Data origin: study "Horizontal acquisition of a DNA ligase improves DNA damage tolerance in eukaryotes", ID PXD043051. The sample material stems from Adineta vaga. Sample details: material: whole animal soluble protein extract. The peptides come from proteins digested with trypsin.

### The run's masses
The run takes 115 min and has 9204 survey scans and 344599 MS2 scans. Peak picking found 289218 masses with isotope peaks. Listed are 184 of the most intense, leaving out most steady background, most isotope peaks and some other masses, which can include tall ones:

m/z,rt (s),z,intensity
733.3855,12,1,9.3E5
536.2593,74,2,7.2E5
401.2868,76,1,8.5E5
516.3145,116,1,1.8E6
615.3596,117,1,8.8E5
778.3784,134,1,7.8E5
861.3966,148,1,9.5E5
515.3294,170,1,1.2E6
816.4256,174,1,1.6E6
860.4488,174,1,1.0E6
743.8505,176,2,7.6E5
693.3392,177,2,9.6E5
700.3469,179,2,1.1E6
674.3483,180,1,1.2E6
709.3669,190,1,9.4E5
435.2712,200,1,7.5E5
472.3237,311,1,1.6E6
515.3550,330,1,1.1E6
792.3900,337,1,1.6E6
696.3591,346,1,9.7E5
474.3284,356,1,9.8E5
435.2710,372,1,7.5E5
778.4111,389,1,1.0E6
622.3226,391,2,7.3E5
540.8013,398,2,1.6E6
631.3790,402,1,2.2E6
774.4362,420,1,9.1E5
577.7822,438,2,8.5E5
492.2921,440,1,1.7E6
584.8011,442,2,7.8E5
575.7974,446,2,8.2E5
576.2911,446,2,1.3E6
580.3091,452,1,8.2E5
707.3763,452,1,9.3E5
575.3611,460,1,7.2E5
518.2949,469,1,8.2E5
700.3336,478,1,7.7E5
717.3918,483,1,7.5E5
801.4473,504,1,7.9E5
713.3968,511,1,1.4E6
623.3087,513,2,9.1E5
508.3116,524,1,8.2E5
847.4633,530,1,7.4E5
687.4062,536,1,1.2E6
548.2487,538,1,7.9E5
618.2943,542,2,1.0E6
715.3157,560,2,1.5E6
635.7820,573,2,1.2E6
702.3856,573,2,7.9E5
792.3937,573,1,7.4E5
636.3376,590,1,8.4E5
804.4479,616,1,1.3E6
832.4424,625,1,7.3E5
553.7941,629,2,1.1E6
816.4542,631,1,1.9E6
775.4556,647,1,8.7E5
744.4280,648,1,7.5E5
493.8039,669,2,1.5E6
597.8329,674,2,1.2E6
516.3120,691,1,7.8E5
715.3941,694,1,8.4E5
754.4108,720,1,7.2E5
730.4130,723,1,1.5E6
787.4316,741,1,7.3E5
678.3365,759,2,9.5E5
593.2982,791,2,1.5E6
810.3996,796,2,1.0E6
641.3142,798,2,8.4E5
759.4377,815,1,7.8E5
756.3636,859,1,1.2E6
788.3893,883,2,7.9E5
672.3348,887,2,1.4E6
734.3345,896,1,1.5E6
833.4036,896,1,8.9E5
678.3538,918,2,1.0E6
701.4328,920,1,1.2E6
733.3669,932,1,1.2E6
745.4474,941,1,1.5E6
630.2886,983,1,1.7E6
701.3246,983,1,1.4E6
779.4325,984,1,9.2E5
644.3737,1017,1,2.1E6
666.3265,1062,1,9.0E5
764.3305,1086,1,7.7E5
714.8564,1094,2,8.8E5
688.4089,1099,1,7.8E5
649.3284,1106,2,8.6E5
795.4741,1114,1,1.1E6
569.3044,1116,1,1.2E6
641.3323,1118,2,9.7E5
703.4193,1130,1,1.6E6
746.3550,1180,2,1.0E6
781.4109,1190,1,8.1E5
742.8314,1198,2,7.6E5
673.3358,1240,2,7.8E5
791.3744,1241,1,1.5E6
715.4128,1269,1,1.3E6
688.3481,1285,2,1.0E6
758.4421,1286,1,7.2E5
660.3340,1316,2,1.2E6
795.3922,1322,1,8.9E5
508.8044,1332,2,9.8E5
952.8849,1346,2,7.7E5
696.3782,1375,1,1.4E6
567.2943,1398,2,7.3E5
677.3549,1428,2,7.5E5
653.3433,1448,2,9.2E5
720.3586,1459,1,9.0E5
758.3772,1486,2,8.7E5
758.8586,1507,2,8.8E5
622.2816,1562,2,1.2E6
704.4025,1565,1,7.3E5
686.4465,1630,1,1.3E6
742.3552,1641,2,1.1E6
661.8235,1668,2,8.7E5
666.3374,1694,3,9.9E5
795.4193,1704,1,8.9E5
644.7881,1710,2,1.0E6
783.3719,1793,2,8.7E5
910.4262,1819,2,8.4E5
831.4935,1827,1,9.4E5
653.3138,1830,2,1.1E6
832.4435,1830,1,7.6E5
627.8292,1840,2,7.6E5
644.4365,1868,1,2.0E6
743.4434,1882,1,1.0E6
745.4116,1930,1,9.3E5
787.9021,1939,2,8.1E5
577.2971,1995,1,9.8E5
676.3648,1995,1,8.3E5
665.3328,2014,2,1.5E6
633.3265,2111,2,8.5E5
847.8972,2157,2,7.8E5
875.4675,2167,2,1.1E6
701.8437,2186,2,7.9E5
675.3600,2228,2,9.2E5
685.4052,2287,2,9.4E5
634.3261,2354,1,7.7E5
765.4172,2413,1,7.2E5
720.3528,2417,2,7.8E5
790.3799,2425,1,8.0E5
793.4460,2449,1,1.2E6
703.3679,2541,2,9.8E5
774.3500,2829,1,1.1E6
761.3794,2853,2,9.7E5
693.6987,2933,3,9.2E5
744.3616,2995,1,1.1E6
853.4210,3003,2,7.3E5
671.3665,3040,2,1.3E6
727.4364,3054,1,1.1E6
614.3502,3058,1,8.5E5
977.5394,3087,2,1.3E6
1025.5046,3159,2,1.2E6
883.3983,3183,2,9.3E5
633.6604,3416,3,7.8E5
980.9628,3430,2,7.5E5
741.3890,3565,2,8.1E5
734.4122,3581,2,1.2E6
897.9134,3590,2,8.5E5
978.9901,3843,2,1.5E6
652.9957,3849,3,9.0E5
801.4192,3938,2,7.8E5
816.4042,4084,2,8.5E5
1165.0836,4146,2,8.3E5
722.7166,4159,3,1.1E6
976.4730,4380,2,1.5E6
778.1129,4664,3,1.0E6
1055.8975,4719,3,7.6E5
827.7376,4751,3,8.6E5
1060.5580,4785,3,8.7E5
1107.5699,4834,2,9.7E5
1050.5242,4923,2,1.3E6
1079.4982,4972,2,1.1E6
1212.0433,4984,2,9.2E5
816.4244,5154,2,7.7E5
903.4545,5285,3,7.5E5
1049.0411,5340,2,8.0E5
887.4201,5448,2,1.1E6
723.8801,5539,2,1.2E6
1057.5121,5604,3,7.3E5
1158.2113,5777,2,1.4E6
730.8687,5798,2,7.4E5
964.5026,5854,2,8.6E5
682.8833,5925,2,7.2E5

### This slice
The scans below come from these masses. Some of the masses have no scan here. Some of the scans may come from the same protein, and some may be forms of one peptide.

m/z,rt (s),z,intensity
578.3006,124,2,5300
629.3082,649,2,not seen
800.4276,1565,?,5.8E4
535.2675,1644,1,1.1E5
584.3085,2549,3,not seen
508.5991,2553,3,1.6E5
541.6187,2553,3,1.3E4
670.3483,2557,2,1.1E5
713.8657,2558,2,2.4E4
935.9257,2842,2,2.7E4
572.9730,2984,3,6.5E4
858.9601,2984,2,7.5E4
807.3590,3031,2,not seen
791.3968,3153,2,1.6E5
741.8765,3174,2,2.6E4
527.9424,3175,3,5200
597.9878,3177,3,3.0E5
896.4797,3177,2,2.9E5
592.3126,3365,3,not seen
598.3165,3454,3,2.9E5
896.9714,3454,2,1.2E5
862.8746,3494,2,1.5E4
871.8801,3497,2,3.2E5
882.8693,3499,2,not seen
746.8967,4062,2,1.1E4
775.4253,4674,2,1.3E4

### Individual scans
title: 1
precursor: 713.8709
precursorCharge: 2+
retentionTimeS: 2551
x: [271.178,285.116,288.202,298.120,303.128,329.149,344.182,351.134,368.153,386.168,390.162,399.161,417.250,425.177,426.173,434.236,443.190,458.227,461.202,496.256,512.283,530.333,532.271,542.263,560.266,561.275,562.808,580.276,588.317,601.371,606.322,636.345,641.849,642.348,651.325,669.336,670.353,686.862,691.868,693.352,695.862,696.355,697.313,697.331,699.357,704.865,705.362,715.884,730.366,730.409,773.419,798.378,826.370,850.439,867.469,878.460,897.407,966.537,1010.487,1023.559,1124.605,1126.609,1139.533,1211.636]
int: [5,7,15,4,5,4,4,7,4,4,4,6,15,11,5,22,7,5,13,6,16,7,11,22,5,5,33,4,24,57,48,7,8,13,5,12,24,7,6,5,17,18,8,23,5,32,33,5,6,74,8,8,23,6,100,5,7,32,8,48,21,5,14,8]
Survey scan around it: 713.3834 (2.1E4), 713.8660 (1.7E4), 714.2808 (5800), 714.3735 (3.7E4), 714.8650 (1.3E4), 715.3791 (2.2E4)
ID: SGASTGVHEALELR
Probability correct: 99%
Ion assignments: 271.178 [y2-NH3+], 285.116 [b4-H2O+], 288.202 [y2+], 303.128 [b4+], 386.168 [b5-H2O+], 417.250 [y3+], 434.236 [y7++], 443.190 [b6-H2O+], 461.202 [b6+], 512.283 [y9++], 530.333 [y4+], 532.271 [a7+], 542.263 [b7-H2O+], 560.266 [b7+], 562.808 [y10++], 601.371 [y5+], 606.322 [y11++], 641.849 [y12++], 669.336 [a8+], 670.353 [y13++], 697.331 [b8+], 704.865 [precursor-H2O++], 705.362 [precursor-NH3++], 730.409 [y6+], 798.378 [a9+], 826.370 [b9+], 850.439 [y7-NH3+], 867.469 [y7+], 897.407 [b10+], 966.537 [y8+], 1010.487 [b11+], 1023.559 [y9+], 1124.605 [y10+], 1139.533 [b12+], 1211.636 [y11+]

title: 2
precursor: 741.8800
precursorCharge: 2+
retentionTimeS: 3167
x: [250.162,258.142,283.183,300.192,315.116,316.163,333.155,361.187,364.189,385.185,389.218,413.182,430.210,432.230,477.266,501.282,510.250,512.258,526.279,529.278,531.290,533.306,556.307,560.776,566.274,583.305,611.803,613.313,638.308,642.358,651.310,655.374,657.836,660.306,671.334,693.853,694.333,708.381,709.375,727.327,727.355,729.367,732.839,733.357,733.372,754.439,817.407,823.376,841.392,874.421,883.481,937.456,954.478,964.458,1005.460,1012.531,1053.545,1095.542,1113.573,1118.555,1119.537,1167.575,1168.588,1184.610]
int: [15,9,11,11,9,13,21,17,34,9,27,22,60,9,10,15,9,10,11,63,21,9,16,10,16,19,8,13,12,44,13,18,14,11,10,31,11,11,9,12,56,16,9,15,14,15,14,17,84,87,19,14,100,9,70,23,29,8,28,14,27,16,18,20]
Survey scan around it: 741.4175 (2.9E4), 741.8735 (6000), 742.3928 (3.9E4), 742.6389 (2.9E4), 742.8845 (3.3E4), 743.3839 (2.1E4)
ID: PAFNVINGGSHAGNK
Probability correct: 99%
Ion assignments: 316.163 [b3+], 333.155 [int AFN], 361.187 [int FNV], 389.218 [y4+], 413.182 [b4-NH3+], 430.210 [b4+], 501.282 [a5+], 512.258 [b5-NH3+], 526.279 [y5+], 529.278 [b5+], 611.803 [b13++], 613.313 [y6+], 642.358 [b6+], 657.836 [y13++], 660.306 [b14-NH3++], 727.355 [y8+], 733.357 [precursor-NH3++], 823.376 [y9-H2O+], 841.392 [y9+], 937.456 [y10-NH3+], 954.478 [y10+], 1053.545 [y11+], 1167.575 [y12+], 1168.588 [y12+ M+1]

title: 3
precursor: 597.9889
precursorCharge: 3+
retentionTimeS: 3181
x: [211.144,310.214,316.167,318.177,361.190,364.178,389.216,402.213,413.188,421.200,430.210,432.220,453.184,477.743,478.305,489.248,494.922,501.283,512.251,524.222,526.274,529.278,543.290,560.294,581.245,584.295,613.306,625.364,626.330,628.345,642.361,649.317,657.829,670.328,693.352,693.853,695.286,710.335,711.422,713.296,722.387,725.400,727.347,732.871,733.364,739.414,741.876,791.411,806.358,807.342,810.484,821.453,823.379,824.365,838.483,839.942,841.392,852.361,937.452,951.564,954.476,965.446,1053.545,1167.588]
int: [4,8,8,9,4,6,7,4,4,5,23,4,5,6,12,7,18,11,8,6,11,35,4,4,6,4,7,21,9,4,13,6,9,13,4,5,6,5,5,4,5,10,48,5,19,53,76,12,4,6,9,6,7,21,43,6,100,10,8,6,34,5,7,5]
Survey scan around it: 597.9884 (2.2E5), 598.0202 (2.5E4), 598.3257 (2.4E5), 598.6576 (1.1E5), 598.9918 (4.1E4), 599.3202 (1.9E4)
Compared with scan 2, this peptide measures about 309.20 Da heavier. Recurring here: scan 2's y5+, y6+, y8+, y9+, y10+, y11+, y12+ and y13++. Shifted by that mass: that scan's b4+ to 739.414 (b7+ here), b5+ to 838.483 (b8+ here), b6+ to 951.564 (b9+ here).
ID: LPVPAFNVINGGSHAGNK
Probability correct: 99%
Ion assignments: 211.144 [b2+], 310.214 [b3+], 316.167 [int PAF], 318.177 [y3+], 361.190 [int FNV], 364.178 [y8++], 389.216 [y4+], 421.200 [y9++], 430.210 [int PAFN], 477.743 [y10++], 478.305 [b5+], 494.922 [y15+++], 526.274 [y5+], 529.278 [int PAFNV], 560.294 [y17+++], 584.295 [y12++], 613.306 [y6+], 626.330 [int PVPAFN], 642.361 [int PAFNVI], 649.317 [y13-NH3++], 657.829 [y13++], 670.328 [y7+], 693.352 [y14++], 693.853 [y14++ M+1], 711.422 [a7+], 722.387 [b7-NH3+], 727.347 [y8+], 732.871 [y15-H2O++], 733.364 [y15-NH3++], 739.414 [b7+], 741.876 [y15++], 791.411 [y16++], 810.484 [a8+], 821.453 [b8-NH3+], 823.379 [y9-H2O+], 824.365 [y9-NH3+], 838.483 [b8+], 839.942 [y17++], 841.392 [y9+], 937.452 [y10-NH3+], 951.564 [b9+], 954.476 [y10+], 1053.545 [y11+], 1167.588 [y12+]

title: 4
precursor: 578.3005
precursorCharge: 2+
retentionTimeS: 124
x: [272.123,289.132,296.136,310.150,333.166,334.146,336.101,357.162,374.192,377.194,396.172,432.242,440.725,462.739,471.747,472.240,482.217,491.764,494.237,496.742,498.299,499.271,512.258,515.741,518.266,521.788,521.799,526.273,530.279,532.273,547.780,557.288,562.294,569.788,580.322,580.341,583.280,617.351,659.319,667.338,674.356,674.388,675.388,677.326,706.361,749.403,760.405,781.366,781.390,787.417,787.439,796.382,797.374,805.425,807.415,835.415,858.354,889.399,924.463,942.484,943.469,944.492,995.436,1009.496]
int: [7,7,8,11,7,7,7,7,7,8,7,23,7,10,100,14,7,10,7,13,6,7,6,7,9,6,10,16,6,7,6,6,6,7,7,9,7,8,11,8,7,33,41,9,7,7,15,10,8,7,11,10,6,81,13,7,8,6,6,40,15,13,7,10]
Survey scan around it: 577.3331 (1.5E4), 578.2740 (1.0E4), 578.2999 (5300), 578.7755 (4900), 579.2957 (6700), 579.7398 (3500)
ID: NVHMGK[Carbamidomethyl]GVEK
Probability correct: 70%
Ion assignments: 333.166 [b3-H2O+], 334.146 [b3-NH3+], 432.242 [y4+], 440.725 [b8++], 462.739 [y8-H2O++], 471.747 [y8++], 482.217 [b4+], 496.742 [b9-NH3++], 569.788 [precursor-NH3++], 617.351 [y5+], 674.388 [y6+], 781.366 [b7+], 787.417 [y7-H2O+], 805.425 [y7+], 924.463 [y8-H2O+], 942.484 [y8+], 1009.496 [b9+]

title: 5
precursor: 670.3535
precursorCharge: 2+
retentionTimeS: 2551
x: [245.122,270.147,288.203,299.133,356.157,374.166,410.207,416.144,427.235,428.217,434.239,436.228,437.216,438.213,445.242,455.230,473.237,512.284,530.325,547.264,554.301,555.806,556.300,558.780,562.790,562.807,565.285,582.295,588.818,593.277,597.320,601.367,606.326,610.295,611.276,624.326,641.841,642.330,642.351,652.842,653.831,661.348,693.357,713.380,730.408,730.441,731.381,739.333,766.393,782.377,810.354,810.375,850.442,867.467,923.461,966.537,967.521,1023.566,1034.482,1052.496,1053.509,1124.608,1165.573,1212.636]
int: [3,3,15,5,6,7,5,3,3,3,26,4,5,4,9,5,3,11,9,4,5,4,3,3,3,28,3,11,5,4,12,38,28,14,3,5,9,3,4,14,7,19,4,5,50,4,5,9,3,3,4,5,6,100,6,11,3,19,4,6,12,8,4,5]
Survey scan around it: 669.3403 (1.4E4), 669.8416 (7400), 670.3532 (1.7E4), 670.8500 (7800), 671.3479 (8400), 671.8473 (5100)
Compared with scan 1, this peptide measures about 87.03 Da lighter. Recurring here: scan 1's y7++, y8+, y9+, y9++, y10+, y10++, y11++ and y12++. Moved by the same mass: that scan's b6+ to 374.166 (b5+ here), b7+ to 473.237 (b6+ here), b8+ to 610.295 (b7+ here), b9+ to 739.333 (b8+ here), b10+ to 810.375 (b9+ here).
ID: GASTGVHEALELR
Probability correct: 99%
Ion assignments: 288.203 [y2+], 299.133 [b4-H2O+], 356.157 [b5-H2O+], 374.166 [b5+], 434.239 [y7++], 437.216 [int VHEA], 445.242 [a6+], 455.230 [b6-H2O+], 473.237 [b6+], 512.284 [y9++], 530.325 [y4+], 554.301 [y10-NH3++], 562.807 [y10++], 582.295 [a7+], 597.320 [y11-H2O++], 601.367 [y5+], 606.326 [y11++], 610.295 [b7+], 641.841 [y12++], 661.348 [precursor-H2O++], 713.380 [y6-NH3+], 730.408 [y6+], 739.333 [b8+], 782.377 [a9+], 810.375 [b9+], 850.442 [y7-NH3+], 867.467 [y7+], 923.461 [b10+], 966.537 [y8+], 1023.566 [y9+], 1034.482 [b11-H2O+], 1052.496 [b11+], 1124.608 [y10+], 1165.573 [b12+]

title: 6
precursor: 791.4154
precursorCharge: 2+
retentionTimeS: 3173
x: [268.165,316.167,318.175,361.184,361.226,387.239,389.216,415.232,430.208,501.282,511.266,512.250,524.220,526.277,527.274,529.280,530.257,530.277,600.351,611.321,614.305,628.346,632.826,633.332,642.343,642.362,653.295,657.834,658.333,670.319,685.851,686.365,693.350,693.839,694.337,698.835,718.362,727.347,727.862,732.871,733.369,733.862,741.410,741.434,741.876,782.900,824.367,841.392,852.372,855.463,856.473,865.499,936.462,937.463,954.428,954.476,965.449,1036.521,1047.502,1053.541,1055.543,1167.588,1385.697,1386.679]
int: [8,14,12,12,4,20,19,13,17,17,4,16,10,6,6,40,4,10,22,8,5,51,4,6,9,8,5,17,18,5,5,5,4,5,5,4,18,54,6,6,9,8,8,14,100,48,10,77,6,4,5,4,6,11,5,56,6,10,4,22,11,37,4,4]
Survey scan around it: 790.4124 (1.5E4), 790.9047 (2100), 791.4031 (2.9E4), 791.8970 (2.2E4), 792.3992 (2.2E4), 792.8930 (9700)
Compared with scan 2, this peptide measures about 99.07 Da heavier. Shared peaks include that scan's y4+, y5+, y8+, y9+, y10+, y11+, y12+ and y13++. Shifted by that mass: scan 2's b3+ to 415.232 (b4+ here), b4+ to 529.280 (b5+ here), b5+ to 628.346 (b6+ here), b6+ to 741.434 (b7+ here).
ID: VPAFNVINGGSHAGNK
Probability correct: 99%
Ion assignments: 268.165 [b3+], 316.167 [int PAF], 318.175 [y3+], 387.239 [a4+], 389.216 [y4+], 415.232 [b4+], 430.208 [int PAFN], 501.282 [a5+], 511.266 [b5-H2O+], 512.250 [b5-NH3+], 526.277 [y5+], 527.274 [y11++], 529.280 [b5+], 600.351 [a6+], 611.321 [b6-NH3+], 628.346 [b6+], 632.826 [b13++], 633.332 [b13++ M+1], 642.362 [int PAFNVI], 653.295 [y7-NH3+], 657.834 [y13++], 658.333 [y13++ M+1], 670.319 [y7+], 693.350 [y14++], 718.362 [b15++], 727.347 [y8+], 732.871 [y15-H2O++], 733.369 [y15-NH3++], 741.434 [b7+], 741.876 [y15++], 782.900 [precursor-NH3++], 824.367 [y9-NH3+], 841.392 [y9+], 855.463 [b8+], 936.462 [y10-H2O+], 937.463 [y10-NH3+], 954.476 [y10+], 1036.521 [y11-NH3+], 1053.541 [y11+], 1167.588 [y12+], 1385.697 [y14+]

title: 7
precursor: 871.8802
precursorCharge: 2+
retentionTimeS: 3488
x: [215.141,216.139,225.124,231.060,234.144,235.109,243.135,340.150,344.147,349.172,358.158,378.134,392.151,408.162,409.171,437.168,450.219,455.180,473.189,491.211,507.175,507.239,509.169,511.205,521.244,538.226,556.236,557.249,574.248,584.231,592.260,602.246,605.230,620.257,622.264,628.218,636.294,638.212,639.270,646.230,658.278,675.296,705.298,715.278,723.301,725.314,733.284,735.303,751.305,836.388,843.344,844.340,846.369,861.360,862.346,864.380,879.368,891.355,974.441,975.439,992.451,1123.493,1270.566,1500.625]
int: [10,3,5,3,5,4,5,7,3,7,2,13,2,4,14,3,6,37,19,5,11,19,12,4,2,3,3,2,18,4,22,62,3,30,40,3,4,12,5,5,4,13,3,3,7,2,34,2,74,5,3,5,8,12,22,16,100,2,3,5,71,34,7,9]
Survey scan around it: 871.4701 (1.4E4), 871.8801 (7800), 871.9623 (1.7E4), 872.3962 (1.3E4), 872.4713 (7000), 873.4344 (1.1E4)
ID: EIDDFMIQEDGTDSK
Probability correct: 99%
Ion assignments: 215.141 [a2+], 225.124 [b2-H2O+], 231.060 [int DD], 234.144 [y2+], 243.135 [b2+], 340.150 [b3-H2O+], 344.147 [int IDD], 349.172 [y3+], 358.158 [b3+], 450.219 [y4+], 455.180 [b4-H2O+], 473.189 [b4+], 491.211 [int IDDF], 507.239 [y5+], 509.169 [int DDFM], 592.260 [a5+], 602.246 [b5-H2O+], 605.230 [y6-NH3+], 620.257 [b5+], 622.264 [y6+], 723.301 [a6+], 733.284 [b6-H2O+], 751.305 [b6+], 836.388 [a7+], 846.369 [b7-H2O+], 861.360 [y8-H2O+], 862.346 [y8-NH3+], 864.380 [b7+], 879.368 [y8+], 974.441 [b8-H2O+], 975.439 [y9-NH3+], 992.451 [b8+], 1123.493 [y10+], 1270.566 [y11+], 1500.625 [y13+]

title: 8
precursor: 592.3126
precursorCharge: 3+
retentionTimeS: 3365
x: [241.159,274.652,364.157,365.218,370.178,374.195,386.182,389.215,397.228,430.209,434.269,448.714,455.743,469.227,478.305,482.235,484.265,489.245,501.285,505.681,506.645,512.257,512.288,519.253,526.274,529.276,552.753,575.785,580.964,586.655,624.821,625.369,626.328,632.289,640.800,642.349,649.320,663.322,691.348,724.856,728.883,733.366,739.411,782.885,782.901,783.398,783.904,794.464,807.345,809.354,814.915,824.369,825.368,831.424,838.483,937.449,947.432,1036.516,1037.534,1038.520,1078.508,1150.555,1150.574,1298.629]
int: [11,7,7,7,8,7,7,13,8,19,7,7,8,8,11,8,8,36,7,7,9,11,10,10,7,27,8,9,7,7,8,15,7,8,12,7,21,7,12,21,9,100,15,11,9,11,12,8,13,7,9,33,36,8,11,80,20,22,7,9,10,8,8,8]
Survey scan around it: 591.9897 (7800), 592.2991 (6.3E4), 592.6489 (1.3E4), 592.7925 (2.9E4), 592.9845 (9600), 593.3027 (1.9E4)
Relative to scan 3, the neutral mass is about 17.03 Da lighter. The peaks in common include scan 3's b5+, b7+, b8+, y4+ and y5+. Moved by the same mass, divided by the ion's charge: scan 3's y9+ to 824.369, y10+ to 937.449, y10++ to 469.227, y11+ to 1036.516, y12+ to 1150.555.
ID: LPVPAFNVIN[Ammonia-loss]GGSHAGNK
Probability correct: 70%
Ion assignments: 365.218 [int PVPA], 389.215 [y4+], 430.209 [int PAFN], 469.227 [y10++], 478.305 [b5+], 489.245 [y15+++], 512.288 [int PVPAF], 526.274 [y5+], 529.276 [int PAFNV], 575.785 [y12++], 625.369 [b6+], 626.328 [int PVPAFN], 640.800 [y13-NH3++], 649.320 [y13++], 724.856 [y15-NH3++], 733.366 [y15++], 739.411 [b7+], 782.901 [y16++], 783.398 [y16++ M+1], 783.904 [y16++ M+2], 807.345 [y9-NH3+], 814.915 [b17++], 824.369 [y9+], 831.424 [y17++], 838.483 [b8+], 937.449 [y10+], 1036.516 [y11+], 1150.555 [y12+]

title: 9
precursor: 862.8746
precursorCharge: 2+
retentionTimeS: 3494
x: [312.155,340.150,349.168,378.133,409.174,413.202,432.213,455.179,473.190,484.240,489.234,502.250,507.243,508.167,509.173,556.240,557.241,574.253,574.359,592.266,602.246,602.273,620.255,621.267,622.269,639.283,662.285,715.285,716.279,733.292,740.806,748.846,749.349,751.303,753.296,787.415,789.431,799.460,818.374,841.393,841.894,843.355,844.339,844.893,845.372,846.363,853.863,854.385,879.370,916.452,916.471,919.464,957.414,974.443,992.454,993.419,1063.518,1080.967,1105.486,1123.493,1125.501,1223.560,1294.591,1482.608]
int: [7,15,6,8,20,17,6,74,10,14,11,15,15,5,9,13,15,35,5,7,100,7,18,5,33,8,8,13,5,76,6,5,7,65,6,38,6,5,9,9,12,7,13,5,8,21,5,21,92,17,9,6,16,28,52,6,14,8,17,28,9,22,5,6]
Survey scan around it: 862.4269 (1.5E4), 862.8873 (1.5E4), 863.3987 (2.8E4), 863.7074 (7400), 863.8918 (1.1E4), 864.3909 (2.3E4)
Compared with scan 7, this peptide measures about 18.01 Da lighter. The peaks in common include that scan's b4+, b5+, b6+, y5+ and y6+. Shifted by that mass: that scan's y10+ to 1105.486, y13+ to 1482.608.
ID: EIDDFMIQE[Dehydrated]DGTDSK
Probability correct: 80%
Ion assignments: 340.150 [b3-H2O+], 378.133 [int DDF], 432.213 [y4-H2O+], 455.179 [b4-H2O+], 473.190 [b4+], 489.234 [y5-H2O+], 507.243 [y5+], 509.173 [int DDFM], 592.266 [a5+], 602.246 [b5-H2O+], 620.255 [b5+], 622.269 [y6+], 715.285 [y7-H2O+], 716.279 [y7-NH3+], 751.303 [b6+], 843.355 [y8-H2O+], 844.339 [y8-NH3+], 853.863 [precursor-H2O++], 957.414 [y9-NH3+], 974.443 [y9+], 1105.486 [y10+], 1482.608 [y13+]

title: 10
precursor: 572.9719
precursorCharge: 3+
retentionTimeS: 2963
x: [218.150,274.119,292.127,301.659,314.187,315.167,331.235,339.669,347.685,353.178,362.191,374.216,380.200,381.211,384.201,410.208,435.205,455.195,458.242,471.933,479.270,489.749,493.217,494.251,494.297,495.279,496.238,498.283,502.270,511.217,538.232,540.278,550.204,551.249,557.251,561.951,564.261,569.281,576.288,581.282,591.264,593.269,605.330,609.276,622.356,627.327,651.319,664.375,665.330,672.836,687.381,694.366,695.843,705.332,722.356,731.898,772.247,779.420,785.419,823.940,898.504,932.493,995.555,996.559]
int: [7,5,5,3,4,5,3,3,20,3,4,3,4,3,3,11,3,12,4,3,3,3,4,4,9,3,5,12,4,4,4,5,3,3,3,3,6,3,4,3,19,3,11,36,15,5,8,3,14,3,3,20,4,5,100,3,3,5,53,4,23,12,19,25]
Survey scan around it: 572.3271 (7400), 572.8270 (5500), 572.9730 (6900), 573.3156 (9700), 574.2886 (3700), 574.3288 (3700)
ID: AGAAHSNLPLYQYIAK
Probability correct: 99%
Ion assignments: 218.150 [y2+], 292.127 [int YQ], 315.167 [int SNL], 331.235 [y3+], 410.208 [b9++], 455.195 [int YQY], 458.242 [b10-NH3++], 494.297 [y4+], 498.283 [y8++], 581.282 [a7+], 591.264 [b7-H2O+], 605.330 [y5-NH3+], 609.276 [b7+], 622.356 [y5+], 665.330 [int PLYQY], 694.366 [a8+], 705.332 [b8-NH3+], 722.356 [b8+], 785.419 [y6+], 898.504 [y7+], 932.493 [b10+], 995.555 [y8+]

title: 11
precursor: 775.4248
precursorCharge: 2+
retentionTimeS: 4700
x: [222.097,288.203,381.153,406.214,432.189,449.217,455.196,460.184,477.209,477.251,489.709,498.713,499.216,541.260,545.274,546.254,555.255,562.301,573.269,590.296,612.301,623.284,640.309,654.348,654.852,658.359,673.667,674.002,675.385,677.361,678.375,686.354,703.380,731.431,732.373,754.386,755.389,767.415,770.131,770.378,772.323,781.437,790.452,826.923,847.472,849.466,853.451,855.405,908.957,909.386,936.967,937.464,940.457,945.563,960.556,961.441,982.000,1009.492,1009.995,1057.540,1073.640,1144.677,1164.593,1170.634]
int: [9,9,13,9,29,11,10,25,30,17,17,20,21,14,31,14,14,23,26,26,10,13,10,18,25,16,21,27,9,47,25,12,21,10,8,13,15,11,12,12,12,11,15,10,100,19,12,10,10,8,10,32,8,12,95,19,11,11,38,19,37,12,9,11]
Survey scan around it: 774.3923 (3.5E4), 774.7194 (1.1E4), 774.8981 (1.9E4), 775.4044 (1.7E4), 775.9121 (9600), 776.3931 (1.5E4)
ID: YGANAILGISIAVC[Carbamidomethyl]K
Probability correct: 99%
Ion assignments: 406.214 [y3+], 449.217 [a5+], 460.184 [b5-NH3+], 477.209 [b5+], 477.251 [y4+], 562.301 [a6+], 573.269 [b6-NH3+], 590.296 [b6+], 675.385 [a7+], 677.361 [y6+], 686.354 [b7-NH3+], 703.380 [b7+], 790.452 [y7+], 847.472 [y8+], 960.556 [y9+], 1073.640 [y10+], 1144.677 [y11+]

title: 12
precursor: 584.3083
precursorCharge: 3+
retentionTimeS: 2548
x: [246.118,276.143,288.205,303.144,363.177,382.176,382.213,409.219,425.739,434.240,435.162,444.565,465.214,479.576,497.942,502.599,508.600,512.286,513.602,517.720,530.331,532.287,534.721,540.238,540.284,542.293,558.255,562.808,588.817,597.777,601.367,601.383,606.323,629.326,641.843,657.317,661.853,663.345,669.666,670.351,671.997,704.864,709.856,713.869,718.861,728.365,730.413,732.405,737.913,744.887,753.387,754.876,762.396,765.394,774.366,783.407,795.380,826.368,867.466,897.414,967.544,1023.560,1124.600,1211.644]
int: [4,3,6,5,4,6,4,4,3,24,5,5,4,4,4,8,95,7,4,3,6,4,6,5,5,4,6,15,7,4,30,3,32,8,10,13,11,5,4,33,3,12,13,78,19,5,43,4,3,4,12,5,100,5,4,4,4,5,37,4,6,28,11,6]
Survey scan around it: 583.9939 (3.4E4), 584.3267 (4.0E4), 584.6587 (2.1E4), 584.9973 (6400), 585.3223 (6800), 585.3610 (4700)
Compared with scan 1, this peptide measures about 324.18 Da heavier. Shared peaks include that scan's y9+, y9++, y10+, y10++, y11+, y11++, y12++ and y13++.
ID: AGVPSGASTGVHEALELR
Probability correct: 99%
Ion assignments: 288.205 [y2+], 434.240 [y7++], 508.600 [y15+++], 512.286 [y9++], 530.331 [y4+], 540.284 [b7+], 562.808 [y10++], 601.367 [y5+], 606.323 [y11++], 641.843 [y12++], 670.351 [y13++], 704.864 [y14-H2O++], 713.869 [y14++], 728.365 [b9+], 730.413 [y6+], 753.387 [y15-H2O++], 762.396 [y15++], 867.466 [y7+], 1023.560 [y9+], 1124.600 [y10+], 1211.644 [y11+]

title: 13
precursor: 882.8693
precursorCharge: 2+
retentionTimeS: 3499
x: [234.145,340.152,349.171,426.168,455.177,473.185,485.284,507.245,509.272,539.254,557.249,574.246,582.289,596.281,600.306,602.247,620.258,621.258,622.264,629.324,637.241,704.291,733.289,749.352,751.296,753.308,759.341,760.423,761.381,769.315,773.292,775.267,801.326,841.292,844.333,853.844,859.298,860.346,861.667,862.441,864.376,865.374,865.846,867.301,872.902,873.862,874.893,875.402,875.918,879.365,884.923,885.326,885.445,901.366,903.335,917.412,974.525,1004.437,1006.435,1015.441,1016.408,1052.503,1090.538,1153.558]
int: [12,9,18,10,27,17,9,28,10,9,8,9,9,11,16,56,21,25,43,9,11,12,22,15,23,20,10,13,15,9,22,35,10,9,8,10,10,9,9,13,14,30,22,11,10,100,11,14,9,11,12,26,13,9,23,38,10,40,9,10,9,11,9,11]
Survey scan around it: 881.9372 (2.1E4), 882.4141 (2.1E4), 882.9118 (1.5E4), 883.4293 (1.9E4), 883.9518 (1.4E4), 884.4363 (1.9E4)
Relative to scan 7, the neutral mass is about 21.98 Da heavier. The peaks in common include scan 7's b4+, b5+, b6+, b7+, y2+, y3+, y5+ and y6+. Moved by the same mass: that scan's y8+ to 901.366.
ID: EIDDFMIQEDGTDSK + a sodium ion in place of a proton (+21.982 Da) (site open)
Probability correct: 90%
Ion assignments: 234.145 [y2+], 340.152 [b3-H2O+], 349.171 [y3+], 455.177 [b4-H2O+], 473.185 [b4+], 507.245 [y5+], 602.247 [b5-H2O+], 620.258 [b5+], 622.264 [y6+], 704.291 [y12++], 733.289 [b6-H2O+], 751.296 [b6+], 773.292 [y7+], 864.376 [b7+], 873.862 [precursor-H2O++], 901.366 [y8+]

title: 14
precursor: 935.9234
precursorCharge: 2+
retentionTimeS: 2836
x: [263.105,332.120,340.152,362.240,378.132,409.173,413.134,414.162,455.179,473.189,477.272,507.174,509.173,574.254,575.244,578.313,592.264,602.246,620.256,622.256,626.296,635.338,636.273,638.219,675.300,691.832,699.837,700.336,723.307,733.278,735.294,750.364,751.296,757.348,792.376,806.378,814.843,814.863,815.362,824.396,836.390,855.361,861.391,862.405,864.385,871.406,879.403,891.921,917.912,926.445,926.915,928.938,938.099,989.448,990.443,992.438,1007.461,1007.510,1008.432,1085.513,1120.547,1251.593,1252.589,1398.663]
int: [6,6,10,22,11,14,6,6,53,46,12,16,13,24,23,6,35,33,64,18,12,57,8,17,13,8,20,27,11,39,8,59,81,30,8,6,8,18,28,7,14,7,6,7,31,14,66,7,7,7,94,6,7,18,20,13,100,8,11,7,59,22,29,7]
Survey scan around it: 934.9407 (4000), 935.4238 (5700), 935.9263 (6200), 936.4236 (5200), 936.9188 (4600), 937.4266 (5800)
Against scan 7, this peptide measures about 128.09 Da heavier. Shared peaks include scan 7's b4+, b5+, b6+, b7+ and b8+. Shifted by that mass: that scan's y2+ to 362.240 (y3+ here), y4+ to 578.313 (y5+ here), y5+ to 635.338 (y6+ here), y6+ to 750.364 (y7+ here), y8+ to 1007.461 (y9+ here).
ID: EIDDFMIQEDGTDSKK
Probability correct: 99%
Ion assignments: 263.105 [int DF], 340.152 [b3-H2O+], 362.240 [y3+], 378.132 [int DDF], 455.179 [b4-H2O+], 473.189 [b4+], 477.272 [y4+], 509.173 [int DDFM], 578.313 [y5+], 592.264 [a5+], 602.246 [b5-H2O+], 620.256 [b5+], 626.296 [y11++], 635.338 [y6+], 699.837 [y12++], 700.336 [y12++ M+1], 723.307 [a6+], 733.278 [b6-H2O+], 750.364 [y7+], 751.296 [b6+], 757.348 [y13++], 814.863 [y14++], 815.362 [y14++ M+1], 836.390 [a7+], 861.391 [y8-H2O+], 862.405 [y15-H2O++], 864.385 [b7+], 871.406 [y15++], 879.403 [y8+], 926.915 [precursor-H2O++], 989.448 [y9-H2O+], 990.443 [y9-NH3+], 992.438 [b8+], 1007.461 [y9+], 1120.547 [y10+], 1251.593 [y11+], 1252.589 [y11+ M+1], 1398.663 [y12+]

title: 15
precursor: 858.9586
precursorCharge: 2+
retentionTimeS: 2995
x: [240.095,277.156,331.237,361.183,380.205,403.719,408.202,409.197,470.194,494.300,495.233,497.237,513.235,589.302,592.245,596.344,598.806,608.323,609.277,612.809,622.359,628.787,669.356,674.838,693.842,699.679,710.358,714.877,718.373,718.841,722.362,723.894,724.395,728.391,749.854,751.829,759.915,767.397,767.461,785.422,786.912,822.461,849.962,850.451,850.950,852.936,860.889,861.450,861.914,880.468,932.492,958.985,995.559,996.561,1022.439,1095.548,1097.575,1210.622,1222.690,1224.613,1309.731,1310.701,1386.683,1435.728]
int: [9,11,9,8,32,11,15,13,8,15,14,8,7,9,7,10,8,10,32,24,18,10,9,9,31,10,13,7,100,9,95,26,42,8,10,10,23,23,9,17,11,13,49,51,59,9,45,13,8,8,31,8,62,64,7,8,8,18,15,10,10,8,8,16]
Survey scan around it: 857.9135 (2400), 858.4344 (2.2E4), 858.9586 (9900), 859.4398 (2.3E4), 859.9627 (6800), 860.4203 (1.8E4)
The same neutral mass as scan 10, at another charge. Recurring here: scan 10's b7+, b8+, b10+, y3+, y4+, y5+, y6+ and y8+.
ID: AGAAHSNLPLYQYIAK
Probability correct: 99%
Ion assignments: 277.156 [int LY], 331.237 [y3+], 380.205 [a5+], 408.202 [b5+], 494.300 [y4+], 495.233 [b6+], 592.245 [b7-NH3+], 609.277 [b7+], 622.359 [y5+], 693.842 [b13++], 722.362 [b8+], 723.894 [y12++], 724.395 [y12++ M+1], 785.422 [y6+], 849.962 [precursor-H2O++], 850.451 [precursor-NH3++], 850.950 [precursor-NH3++ M+1], 932.492 [b10+], 995.559 [y8+], 996.561 [y8+ M+1], 1222.690 [y10+], 1309.731 [y11+], 1386.683 [b13+]

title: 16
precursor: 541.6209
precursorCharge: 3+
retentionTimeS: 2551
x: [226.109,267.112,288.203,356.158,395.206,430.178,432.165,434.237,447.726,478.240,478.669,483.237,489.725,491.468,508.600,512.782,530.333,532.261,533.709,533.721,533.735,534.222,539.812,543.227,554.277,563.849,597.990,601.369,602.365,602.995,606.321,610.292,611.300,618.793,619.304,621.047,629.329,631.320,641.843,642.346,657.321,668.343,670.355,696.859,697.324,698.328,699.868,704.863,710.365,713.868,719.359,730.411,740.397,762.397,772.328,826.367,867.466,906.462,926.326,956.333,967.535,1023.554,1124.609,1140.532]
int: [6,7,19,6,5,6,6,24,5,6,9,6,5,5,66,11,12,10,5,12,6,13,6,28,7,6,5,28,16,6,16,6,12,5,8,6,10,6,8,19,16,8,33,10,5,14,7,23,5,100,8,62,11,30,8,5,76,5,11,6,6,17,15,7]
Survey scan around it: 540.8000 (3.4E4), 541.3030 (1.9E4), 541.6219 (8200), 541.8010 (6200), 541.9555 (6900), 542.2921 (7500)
Relative to scan 12, the neutral mass is about 128.06 Da lighter. The peaks in common include that scan's y9+, y10+, y11++, y12++, y13++, y14++, y15++ and y15+++.
ID: VPSGASTGVHEALELR
Probability correct: 99%
Ion assignments: 267.112 [int HE], 288.203 [y2+], 395.206 [int TGVH], 434.237 [y7++], 508.600 [y15+++], 530.333 [y4+], 601.369 [y5+], 606.321 [y11++], 629.329 [a8+], 641.843 [y12++], 657.321 [b8+], 668.343 [b14++], 670.355 [y13++], 704.863 [y14-H2O++], 713.868 [y14++], 730.411 [y6+], 762.397 [y15++], 867.466 [y7+], 1023.554 [y9+], 1124.609 [y10+]

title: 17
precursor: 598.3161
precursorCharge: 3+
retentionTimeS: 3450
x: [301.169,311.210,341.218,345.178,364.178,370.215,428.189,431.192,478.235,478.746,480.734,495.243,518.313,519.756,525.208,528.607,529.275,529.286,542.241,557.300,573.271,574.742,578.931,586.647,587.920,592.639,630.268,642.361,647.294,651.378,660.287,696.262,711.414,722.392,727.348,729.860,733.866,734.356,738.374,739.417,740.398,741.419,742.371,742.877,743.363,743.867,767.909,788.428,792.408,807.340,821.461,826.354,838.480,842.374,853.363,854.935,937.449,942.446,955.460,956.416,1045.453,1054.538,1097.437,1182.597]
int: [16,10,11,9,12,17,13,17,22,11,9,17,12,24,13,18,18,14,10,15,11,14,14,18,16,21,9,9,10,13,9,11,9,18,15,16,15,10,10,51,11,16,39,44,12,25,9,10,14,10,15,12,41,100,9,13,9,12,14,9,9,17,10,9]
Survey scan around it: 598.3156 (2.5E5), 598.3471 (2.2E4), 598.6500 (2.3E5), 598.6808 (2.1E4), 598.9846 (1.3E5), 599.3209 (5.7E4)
Against scan 3, the neutral mass is about 0.98 Da heavier. The peaks in common include scan 3's b7+, b8+, y8+ and y8++. Moved by the same mass, divided by the ion's charge: scan 3's y9+ to 842.374, y10+ to 955.460, y10++ to 478.235, y11+ to 1054.538, y15++ to 742.371.
ID: LPVPAFNVIN[Deamidated]GGSHAGNK
Probability correct: 90%
Ion assignments: 364.178 [y8++], 478.235 [y10++], 529.275 [int PAFNV], 592.639 [precursor-NH3+++], 642.361 [int PAFNVI], 722.392 [b7-NH3+], 727.348 [y8+], 733.866 [y15-NH3++], 738.374 [b15++], 739.417 [b7+], 742.371 [y15++], 742.877 [y15++ M+1], 821.461 [b8-NH3+], 838.480 [b8+], 842.374 [y9+], 937.449 [y10-H2O+], 955.460 [y10+], 1054.538 [y11+]

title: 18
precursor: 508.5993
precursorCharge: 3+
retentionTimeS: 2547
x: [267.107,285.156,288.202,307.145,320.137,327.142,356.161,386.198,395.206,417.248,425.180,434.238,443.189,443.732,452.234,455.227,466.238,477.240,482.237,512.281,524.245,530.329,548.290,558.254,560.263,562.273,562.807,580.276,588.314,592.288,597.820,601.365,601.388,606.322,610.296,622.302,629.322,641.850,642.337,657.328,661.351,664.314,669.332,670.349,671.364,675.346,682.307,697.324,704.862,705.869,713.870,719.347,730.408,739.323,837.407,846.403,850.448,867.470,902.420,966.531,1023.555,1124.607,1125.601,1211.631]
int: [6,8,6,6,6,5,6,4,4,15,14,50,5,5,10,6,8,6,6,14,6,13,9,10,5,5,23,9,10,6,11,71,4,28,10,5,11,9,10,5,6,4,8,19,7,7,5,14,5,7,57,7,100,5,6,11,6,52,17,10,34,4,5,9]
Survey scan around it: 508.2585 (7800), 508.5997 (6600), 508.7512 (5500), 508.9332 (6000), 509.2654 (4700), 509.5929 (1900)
Relative to scan 1, the neutral mass is about 97.05 Da heavier. Shared peaks include that scan's y9+, y9++, y10+, y10++, y11+, y11++, y12++ and y13++. Moved by the same mass: that scan's b6+ to 558.254 (b7+ here), b7+ to 657.328 (b8+ here).
ID: PSGASTGVHEALELR
Probability correct: 99%
Ion assignments: 267.107 [int HE], 288.202 [y2+], 395.206 [int TGVH], 417.248 [y3+], 434.238 [y7++], 512.281 [y9++], 530.329 [y4+], 558.254 [b7+], 562.807 [y10++], 597.820 [y11-NH3++], 601.365 [y5+], 606.322 [y11++], 629.322 [a8+], 641.850 [y12++], 657.328 [b8+], 661.351 [y13-H2O++], 670.349 [y13++], 675.346 [b14++], 704.862 [y14-H2O++], 713.870 [y14++], 730.408 [y6+], 850.448 [y7-NH3+], 867.470 [y7+], 966.531 [y8+], 1023.555 [y9+], 1124.607 [y10+], 1125.601 [y10+ M+1], 1211.631 [y11+]

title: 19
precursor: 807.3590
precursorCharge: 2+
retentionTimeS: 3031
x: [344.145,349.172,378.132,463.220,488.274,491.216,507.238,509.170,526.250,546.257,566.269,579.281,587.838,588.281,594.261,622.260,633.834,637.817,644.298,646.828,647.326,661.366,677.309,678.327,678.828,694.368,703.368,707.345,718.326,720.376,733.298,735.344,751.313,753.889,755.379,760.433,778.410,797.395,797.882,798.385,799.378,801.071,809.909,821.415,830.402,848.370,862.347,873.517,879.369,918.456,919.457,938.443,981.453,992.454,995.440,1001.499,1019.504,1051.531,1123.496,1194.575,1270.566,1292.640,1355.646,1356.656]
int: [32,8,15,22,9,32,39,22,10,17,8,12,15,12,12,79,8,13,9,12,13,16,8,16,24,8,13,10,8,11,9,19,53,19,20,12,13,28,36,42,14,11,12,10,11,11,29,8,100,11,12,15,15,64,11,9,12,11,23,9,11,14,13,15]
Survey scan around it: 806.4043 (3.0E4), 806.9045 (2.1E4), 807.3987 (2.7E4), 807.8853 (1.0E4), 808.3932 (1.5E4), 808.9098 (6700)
Against scan 7, the neutral mass is about 129.04 Da lighter. Shared peaks include scan 7's y3+, y5+, y8+, y10+ and y11+. Moved by the same mass: scan 7's b4+ to 344.145 (b3+ here), b5+ to 491.216 (b4+ here), b6+ to 622.260 (b5+ here), b7+ to 735.344 (b6+ here).
ID: IDDFMIQEDGTDSK
Probability correct: 99%
Ion assignments: 344.145 [b3+], 349.172 [y3+], 378.132 [int DDF], 463.220 [a4+], 491.216 [b4+], 507.238 [y5+], 509.170 [int DDFM], 594.261 [a5+], 622.260 [b5+], 707.345 [a6+], 733.298 [y7-H2O+], 735.344 [b6+], 751.313 [y7+], 862.347 [y8-NH3+], 879.369 [y8+], 992.454 [b8+], 1123.496 [y10+], 1270.566 [y11+]

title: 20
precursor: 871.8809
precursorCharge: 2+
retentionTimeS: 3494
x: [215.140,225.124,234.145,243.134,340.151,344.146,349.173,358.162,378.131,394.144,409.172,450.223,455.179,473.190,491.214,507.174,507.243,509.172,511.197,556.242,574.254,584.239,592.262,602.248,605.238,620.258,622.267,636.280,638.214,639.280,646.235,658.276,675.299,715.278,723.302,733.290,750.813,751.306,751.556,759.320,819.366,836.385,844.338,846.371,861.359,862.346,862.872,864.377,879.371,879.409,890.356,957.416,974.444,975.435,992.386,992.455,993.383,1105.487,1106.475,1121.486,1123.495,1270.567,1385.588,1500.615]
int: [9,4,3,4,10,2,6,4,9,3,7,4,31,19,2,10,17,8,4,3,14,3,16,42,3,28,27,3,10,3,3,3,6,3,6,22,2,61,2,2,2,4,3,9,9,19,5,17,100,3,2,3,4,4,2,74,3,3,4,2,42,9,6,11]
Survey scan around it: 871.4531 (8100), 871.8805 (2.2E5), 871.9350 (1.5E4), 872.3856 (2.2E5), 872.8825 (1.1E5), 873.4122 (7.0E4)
The same precursor as scan 7 and at about the same time. Recurring here: that scan's y3+, y4+, y5+, y6+, y8+, y10+, y11+ and y13+.
ID: EIDDFMIQEDGTDSK
Probability correct: 99%
Ion assignments: 215.140 [a2+], 225.124 [b2-H2O+], 234.145 [y2+], 243.134 [b2+], 340.151 [b3-H2O+], 344.146 [int IDD], 349.173 [y3+], 358.162 [b3+], 378.131 [int DDF], 394.144 [int DFM], 450.223 [y4+], 455.179 [b4-H2O+], 473.190 [b4+], 491.214 [int IDDF], 507.243 [y5+], 509.172 [int DDFM], 592.262 [a5+], 602.248 [b5-H2O+], 605.238 [y6-NH3+], 620.258 [b5+], 622.267 [y6+], 723.302 [a6+], 733.290 [b6-H2O+], 750.813 [y13++], 751.306 [b6+], 836.385 [a7+], 846.371 [b7-H2O+], 861.359 [y8-H2O+], 862.346 [y8-NH3+], 862.872 [precursor-H2O++], 864.377 [b7+], 879.371 [y8+], 975.435 [y9-NH3+], 1105.487 [y10-H2O+], 1106.475 [y10-NH3+], 1121.486 [b9+], 1123.495 [y10+], 1270.567 [y11+], 1385.588 [y12+], 1500.615 [y13+]

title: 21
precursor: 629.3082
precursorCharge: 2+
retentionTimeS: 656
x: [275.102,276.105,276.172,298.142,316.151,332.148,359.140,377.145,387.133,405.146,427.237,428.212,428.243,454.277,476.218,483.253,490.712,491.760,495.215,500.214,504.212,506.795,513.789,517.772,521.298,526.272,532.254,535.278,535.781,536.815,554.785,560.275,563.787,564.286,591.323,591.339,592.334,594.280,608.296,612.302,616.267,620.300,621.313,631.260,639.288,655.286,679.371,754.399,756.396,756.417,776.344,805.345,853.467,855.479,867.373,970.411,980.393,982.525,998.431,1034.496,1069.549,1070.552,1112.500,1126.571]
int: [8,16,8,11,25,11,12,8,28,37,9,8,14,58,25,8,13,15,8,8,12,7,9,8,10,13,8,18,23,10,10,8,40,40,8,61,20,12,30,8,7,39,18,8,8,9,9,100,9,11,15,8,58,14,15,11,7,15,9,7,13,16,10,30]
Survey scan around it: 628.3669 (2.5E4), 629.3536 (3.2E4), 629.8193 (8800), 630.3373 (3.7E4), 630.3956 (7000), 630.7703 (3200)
ID: MGSEVYHH[Carbamidomethyl]LK
Probability correct: 65%
Other candidates: MGSEVYHHLK[Carbamidomethyl] 5%
Ion assignments under the best match: 276.105 [b3+], 298.142 [int SEV-H2O], 316.151 [int SEV], 332.148 [int HH[Carbamidomethyl]], 387.133 [b4-H2O+], 405.146 [b4+], 427.237 [y6++], 454.277 [y3+], 476.218 [a5+], 483.253 [y7-NH3++], 490.712 [b8-H2O++], 491.760 [y7++], 495.215 [int YHH[Carbamidomethyl]], 504.212 [b5+], 526.272 [y8-H2O++], 535.278 [y8++], 535.781 [y8++ M+1], 554.785 [y9-H2O++], 563.787 [y9++], 564.286 [y9++ M+1], 591.339 [y4+], 594.280 [int VYHH[Carbamidomethyl]], 608.296 [int YHH[Carbamidomethyl]L], 620.300 [precursor-H2O++], 754.399 [y5+], 853.467 [y6+], 980.393 [b8-H2O+], 982.525 [y7+], 998.431 [b8+], 1069.549 [y8+], 1070.552 [y8+ M+1], 1126.571 [y9+]

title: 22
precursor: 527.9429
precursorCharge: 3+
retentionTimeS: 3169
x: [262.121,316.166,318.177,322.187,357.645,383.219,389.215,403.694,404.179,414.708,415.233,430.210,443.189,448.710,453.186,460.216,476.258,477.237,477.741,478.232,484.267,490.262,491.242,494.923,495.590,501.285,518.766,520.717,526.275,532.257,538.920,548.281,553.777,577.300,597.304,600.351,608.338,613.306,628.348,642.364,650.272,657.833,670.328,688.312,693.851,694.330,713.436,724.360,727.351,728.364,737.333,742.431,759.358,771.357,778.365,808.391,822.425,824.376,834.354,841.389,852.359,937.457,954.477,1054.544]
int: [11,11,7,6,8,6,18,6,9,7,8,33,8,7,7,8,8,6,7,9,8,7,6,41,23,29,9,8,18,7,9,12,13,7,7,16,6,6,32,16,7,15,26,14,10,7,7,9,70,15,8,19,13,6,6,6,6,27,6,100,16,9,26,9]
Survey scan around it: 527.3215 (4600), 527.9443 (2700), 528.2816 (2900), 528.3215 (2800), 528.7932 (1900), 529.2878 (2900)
The same neutral mass as scan 6, in a different charge state and at about the same time. Shared peaks include scan 6's y3+, y4+, y5+, y7+, y8+, y9+, y10+ and y13++.
ID: VPAFNVINGGSHAGNK
Probability correct: 99%
Ion assignments: 262.121 [int FN], 316.166 [int PAF], 318.177 [y3+], 389.215 [y4+], 415.233 [b4+], 430.210 [int PAFN], 477.741 [y10++], 494.923 [y15+++], 518.766 [y11-NH3++], 526.275 [y5+], 597.304 [b12++], 600.351 [a6+], 613.306 [y6+], 628.348 [b6+], 642.364 [int PAFNVI], 657.833 [y13++], 670.328 [y7+], 727.351 [y8+], 841.389 [y9+], 937.457 [y10-NH3+], 954.477 [y10+]

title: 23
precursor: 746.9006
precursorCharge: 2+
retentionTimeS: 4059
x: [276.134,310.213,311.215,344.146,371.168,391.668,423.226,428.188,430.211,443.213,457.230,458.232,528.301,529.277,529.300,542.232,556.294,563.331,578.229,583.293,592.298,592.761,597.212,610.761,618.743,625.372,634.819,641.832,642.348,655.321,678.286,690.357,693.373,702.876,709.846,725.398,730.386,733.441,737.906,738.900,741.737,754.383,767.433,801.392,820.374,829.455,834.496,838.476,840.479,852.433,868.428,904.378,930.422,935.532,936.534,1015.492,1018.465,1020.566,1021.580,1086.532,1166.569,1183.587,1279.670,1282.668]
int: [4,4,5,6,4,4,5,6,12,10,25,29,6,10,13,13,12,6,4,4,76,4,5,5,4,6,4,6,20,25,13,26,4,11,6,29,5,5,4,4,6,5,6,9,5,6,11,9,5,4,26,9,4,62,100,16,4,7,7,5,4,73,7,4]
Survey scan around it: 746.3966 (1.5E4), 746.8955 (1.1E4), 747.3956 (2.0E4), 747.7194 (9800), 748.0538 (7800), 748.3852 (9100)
Against scan 3, the neutral mass is about 299.16 Da lighter. The peaks in common include scan 3's b3+ and b8+. Shifted by that mass: that scan's y7+ to 371.168 (y4+ here), y8+ to 428.188 (y5+ here), y9+ to 542.232 (y6+ here), y10+ to 655.321 (y7+ here), y11+ to 754.383 (y8+ here).
ID: LPVPAFNVINGGSHA
Probability correct: 99%
Ion assignments: 310.213 [b3+], 371.168 [y4+], 428.188 [y5+], 430.211 [int PAFN], 529.277 [int PAFNV], 542.232 [y6+], 583.293 [y12-H2O++], 592.298 [y12++], 625.372 [b6+], 641.832 [y13++], 655.321 [y7+], 690.357 [y14++], 693.373 [b14-H2O++], 754.383 [y8+], 838.476 [b8+], 868.428 [y9+], 1015.492 [y10+], 1086.532 [y11+], 1166.569 [y12-NH3+], 1183.587 [y12+], 1282.668 [y13+]

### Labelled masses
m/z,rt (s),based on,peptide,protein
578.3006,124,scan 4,NVHMGK[Carbamidomethyl]GVEK (uncertain),"Enolase (A0A813ZLY1), if the peptide is right"
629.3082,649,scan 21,MGSEVYHH[Carbamidomethyl]LK (uncertain),"Enolase (A0A813ZLY1), if the peptide is right"
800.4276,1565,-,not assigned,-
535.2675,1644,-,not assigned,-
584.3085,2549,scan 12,AGVPSGASTGVHEALELR,Enolase (A0A813ZLY1)
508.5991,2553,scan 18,PSGASTGVHEALELR,Enolase (A0A813ZLY1)
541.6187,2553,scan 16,VPSGASTGVHEALELR,Enolase (A0A813ZLY1)
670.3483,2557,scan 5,GASTGVHEALELR,Enolase (A0A813ZLY1)
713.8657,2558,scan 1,SGASTGVHEALELR,Enolase (A0A813ZLY1)
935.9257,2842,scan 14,EIDDFMIQEDGTDSKK,Enolase (A0A813ZLY1)
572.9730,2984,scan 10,AGAAHSNLPLYQYIAK,Enolase (A0A813ZLY1)
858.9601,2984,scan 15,AGAAHSNLPLYQYIAK,Enolase (A0A813ZLY1)
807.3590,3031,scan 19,IDDFMIQEDGTDSK,Enolase (A0A813ZLY1)
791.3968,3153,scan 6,VPAFNVINGGSHAGNK,Enolase (A0A813ZLY1)
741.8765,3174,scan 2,PAFNVINGGSHAGNK,Enolase (A0A813ZLY1)
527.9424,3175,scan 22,VPAFNVINGGSHAGNK,Enolase (A0A813ZLY1)
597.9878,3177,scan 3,LPVPAFNVINGGSHAGNK,Enolase (A0A813ZLY1)
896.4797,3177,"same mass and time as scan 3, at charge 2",LPVPAFNVINGGSHAGNK,Enolase (A0A813ZLY1)
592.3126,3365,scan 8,LPVPAFNVIN[Ammonia-loss]GGSHAGNK (uncertain),"Enolase (A0A813ZLY1), if the peptide is right"
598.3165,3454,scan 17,LPVPAFNVIN[Deamidated]GGSHAGNK,Enolase (A0A813ZLY1)
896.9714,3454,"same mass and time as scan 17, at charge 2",LPVPAFNVIN[Deamidated]GGSHAGNK,Enolase (A0A813ZLY1)
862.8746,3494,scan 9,EIDDFMIQE[Dehydrated]DGTDSK (uncertain),"Enolase (A0A813ZLY1), if the peptide is right"
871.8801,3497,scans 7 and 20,EIDDFMIQEDGTDSK,Enolase (A0A813ZLY1)
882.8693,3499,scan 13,EIDDFMIQEDGTDSK + a sodium ion in place of a proton (+21.982 Da) (site open),Enolase (A0A813ZLY1)
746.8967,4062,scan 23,LPVPAFNVINGGSHA,Enolase (A0A813ZLY1)
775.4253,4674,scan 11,YGANAILGISIAVC[Carbamidomethyl]K,Enolase (A0A813ZLY1)

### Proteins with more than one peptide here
- Scans 1, 2, 3, 5, 6, 7, 10, 11, 12, 13, 14, 15, 16, 17, 18, 19, 20, 22 and 23: 14 peptides of Enolase (OKA104_LOCUS20160, A0A813ZLY1, Adineta steineri). These scans cover residues 35-52, 90-105, 107-137 and 145-162 of its 436 residues. Scans 4, 8, 9 and 21 may belong here too.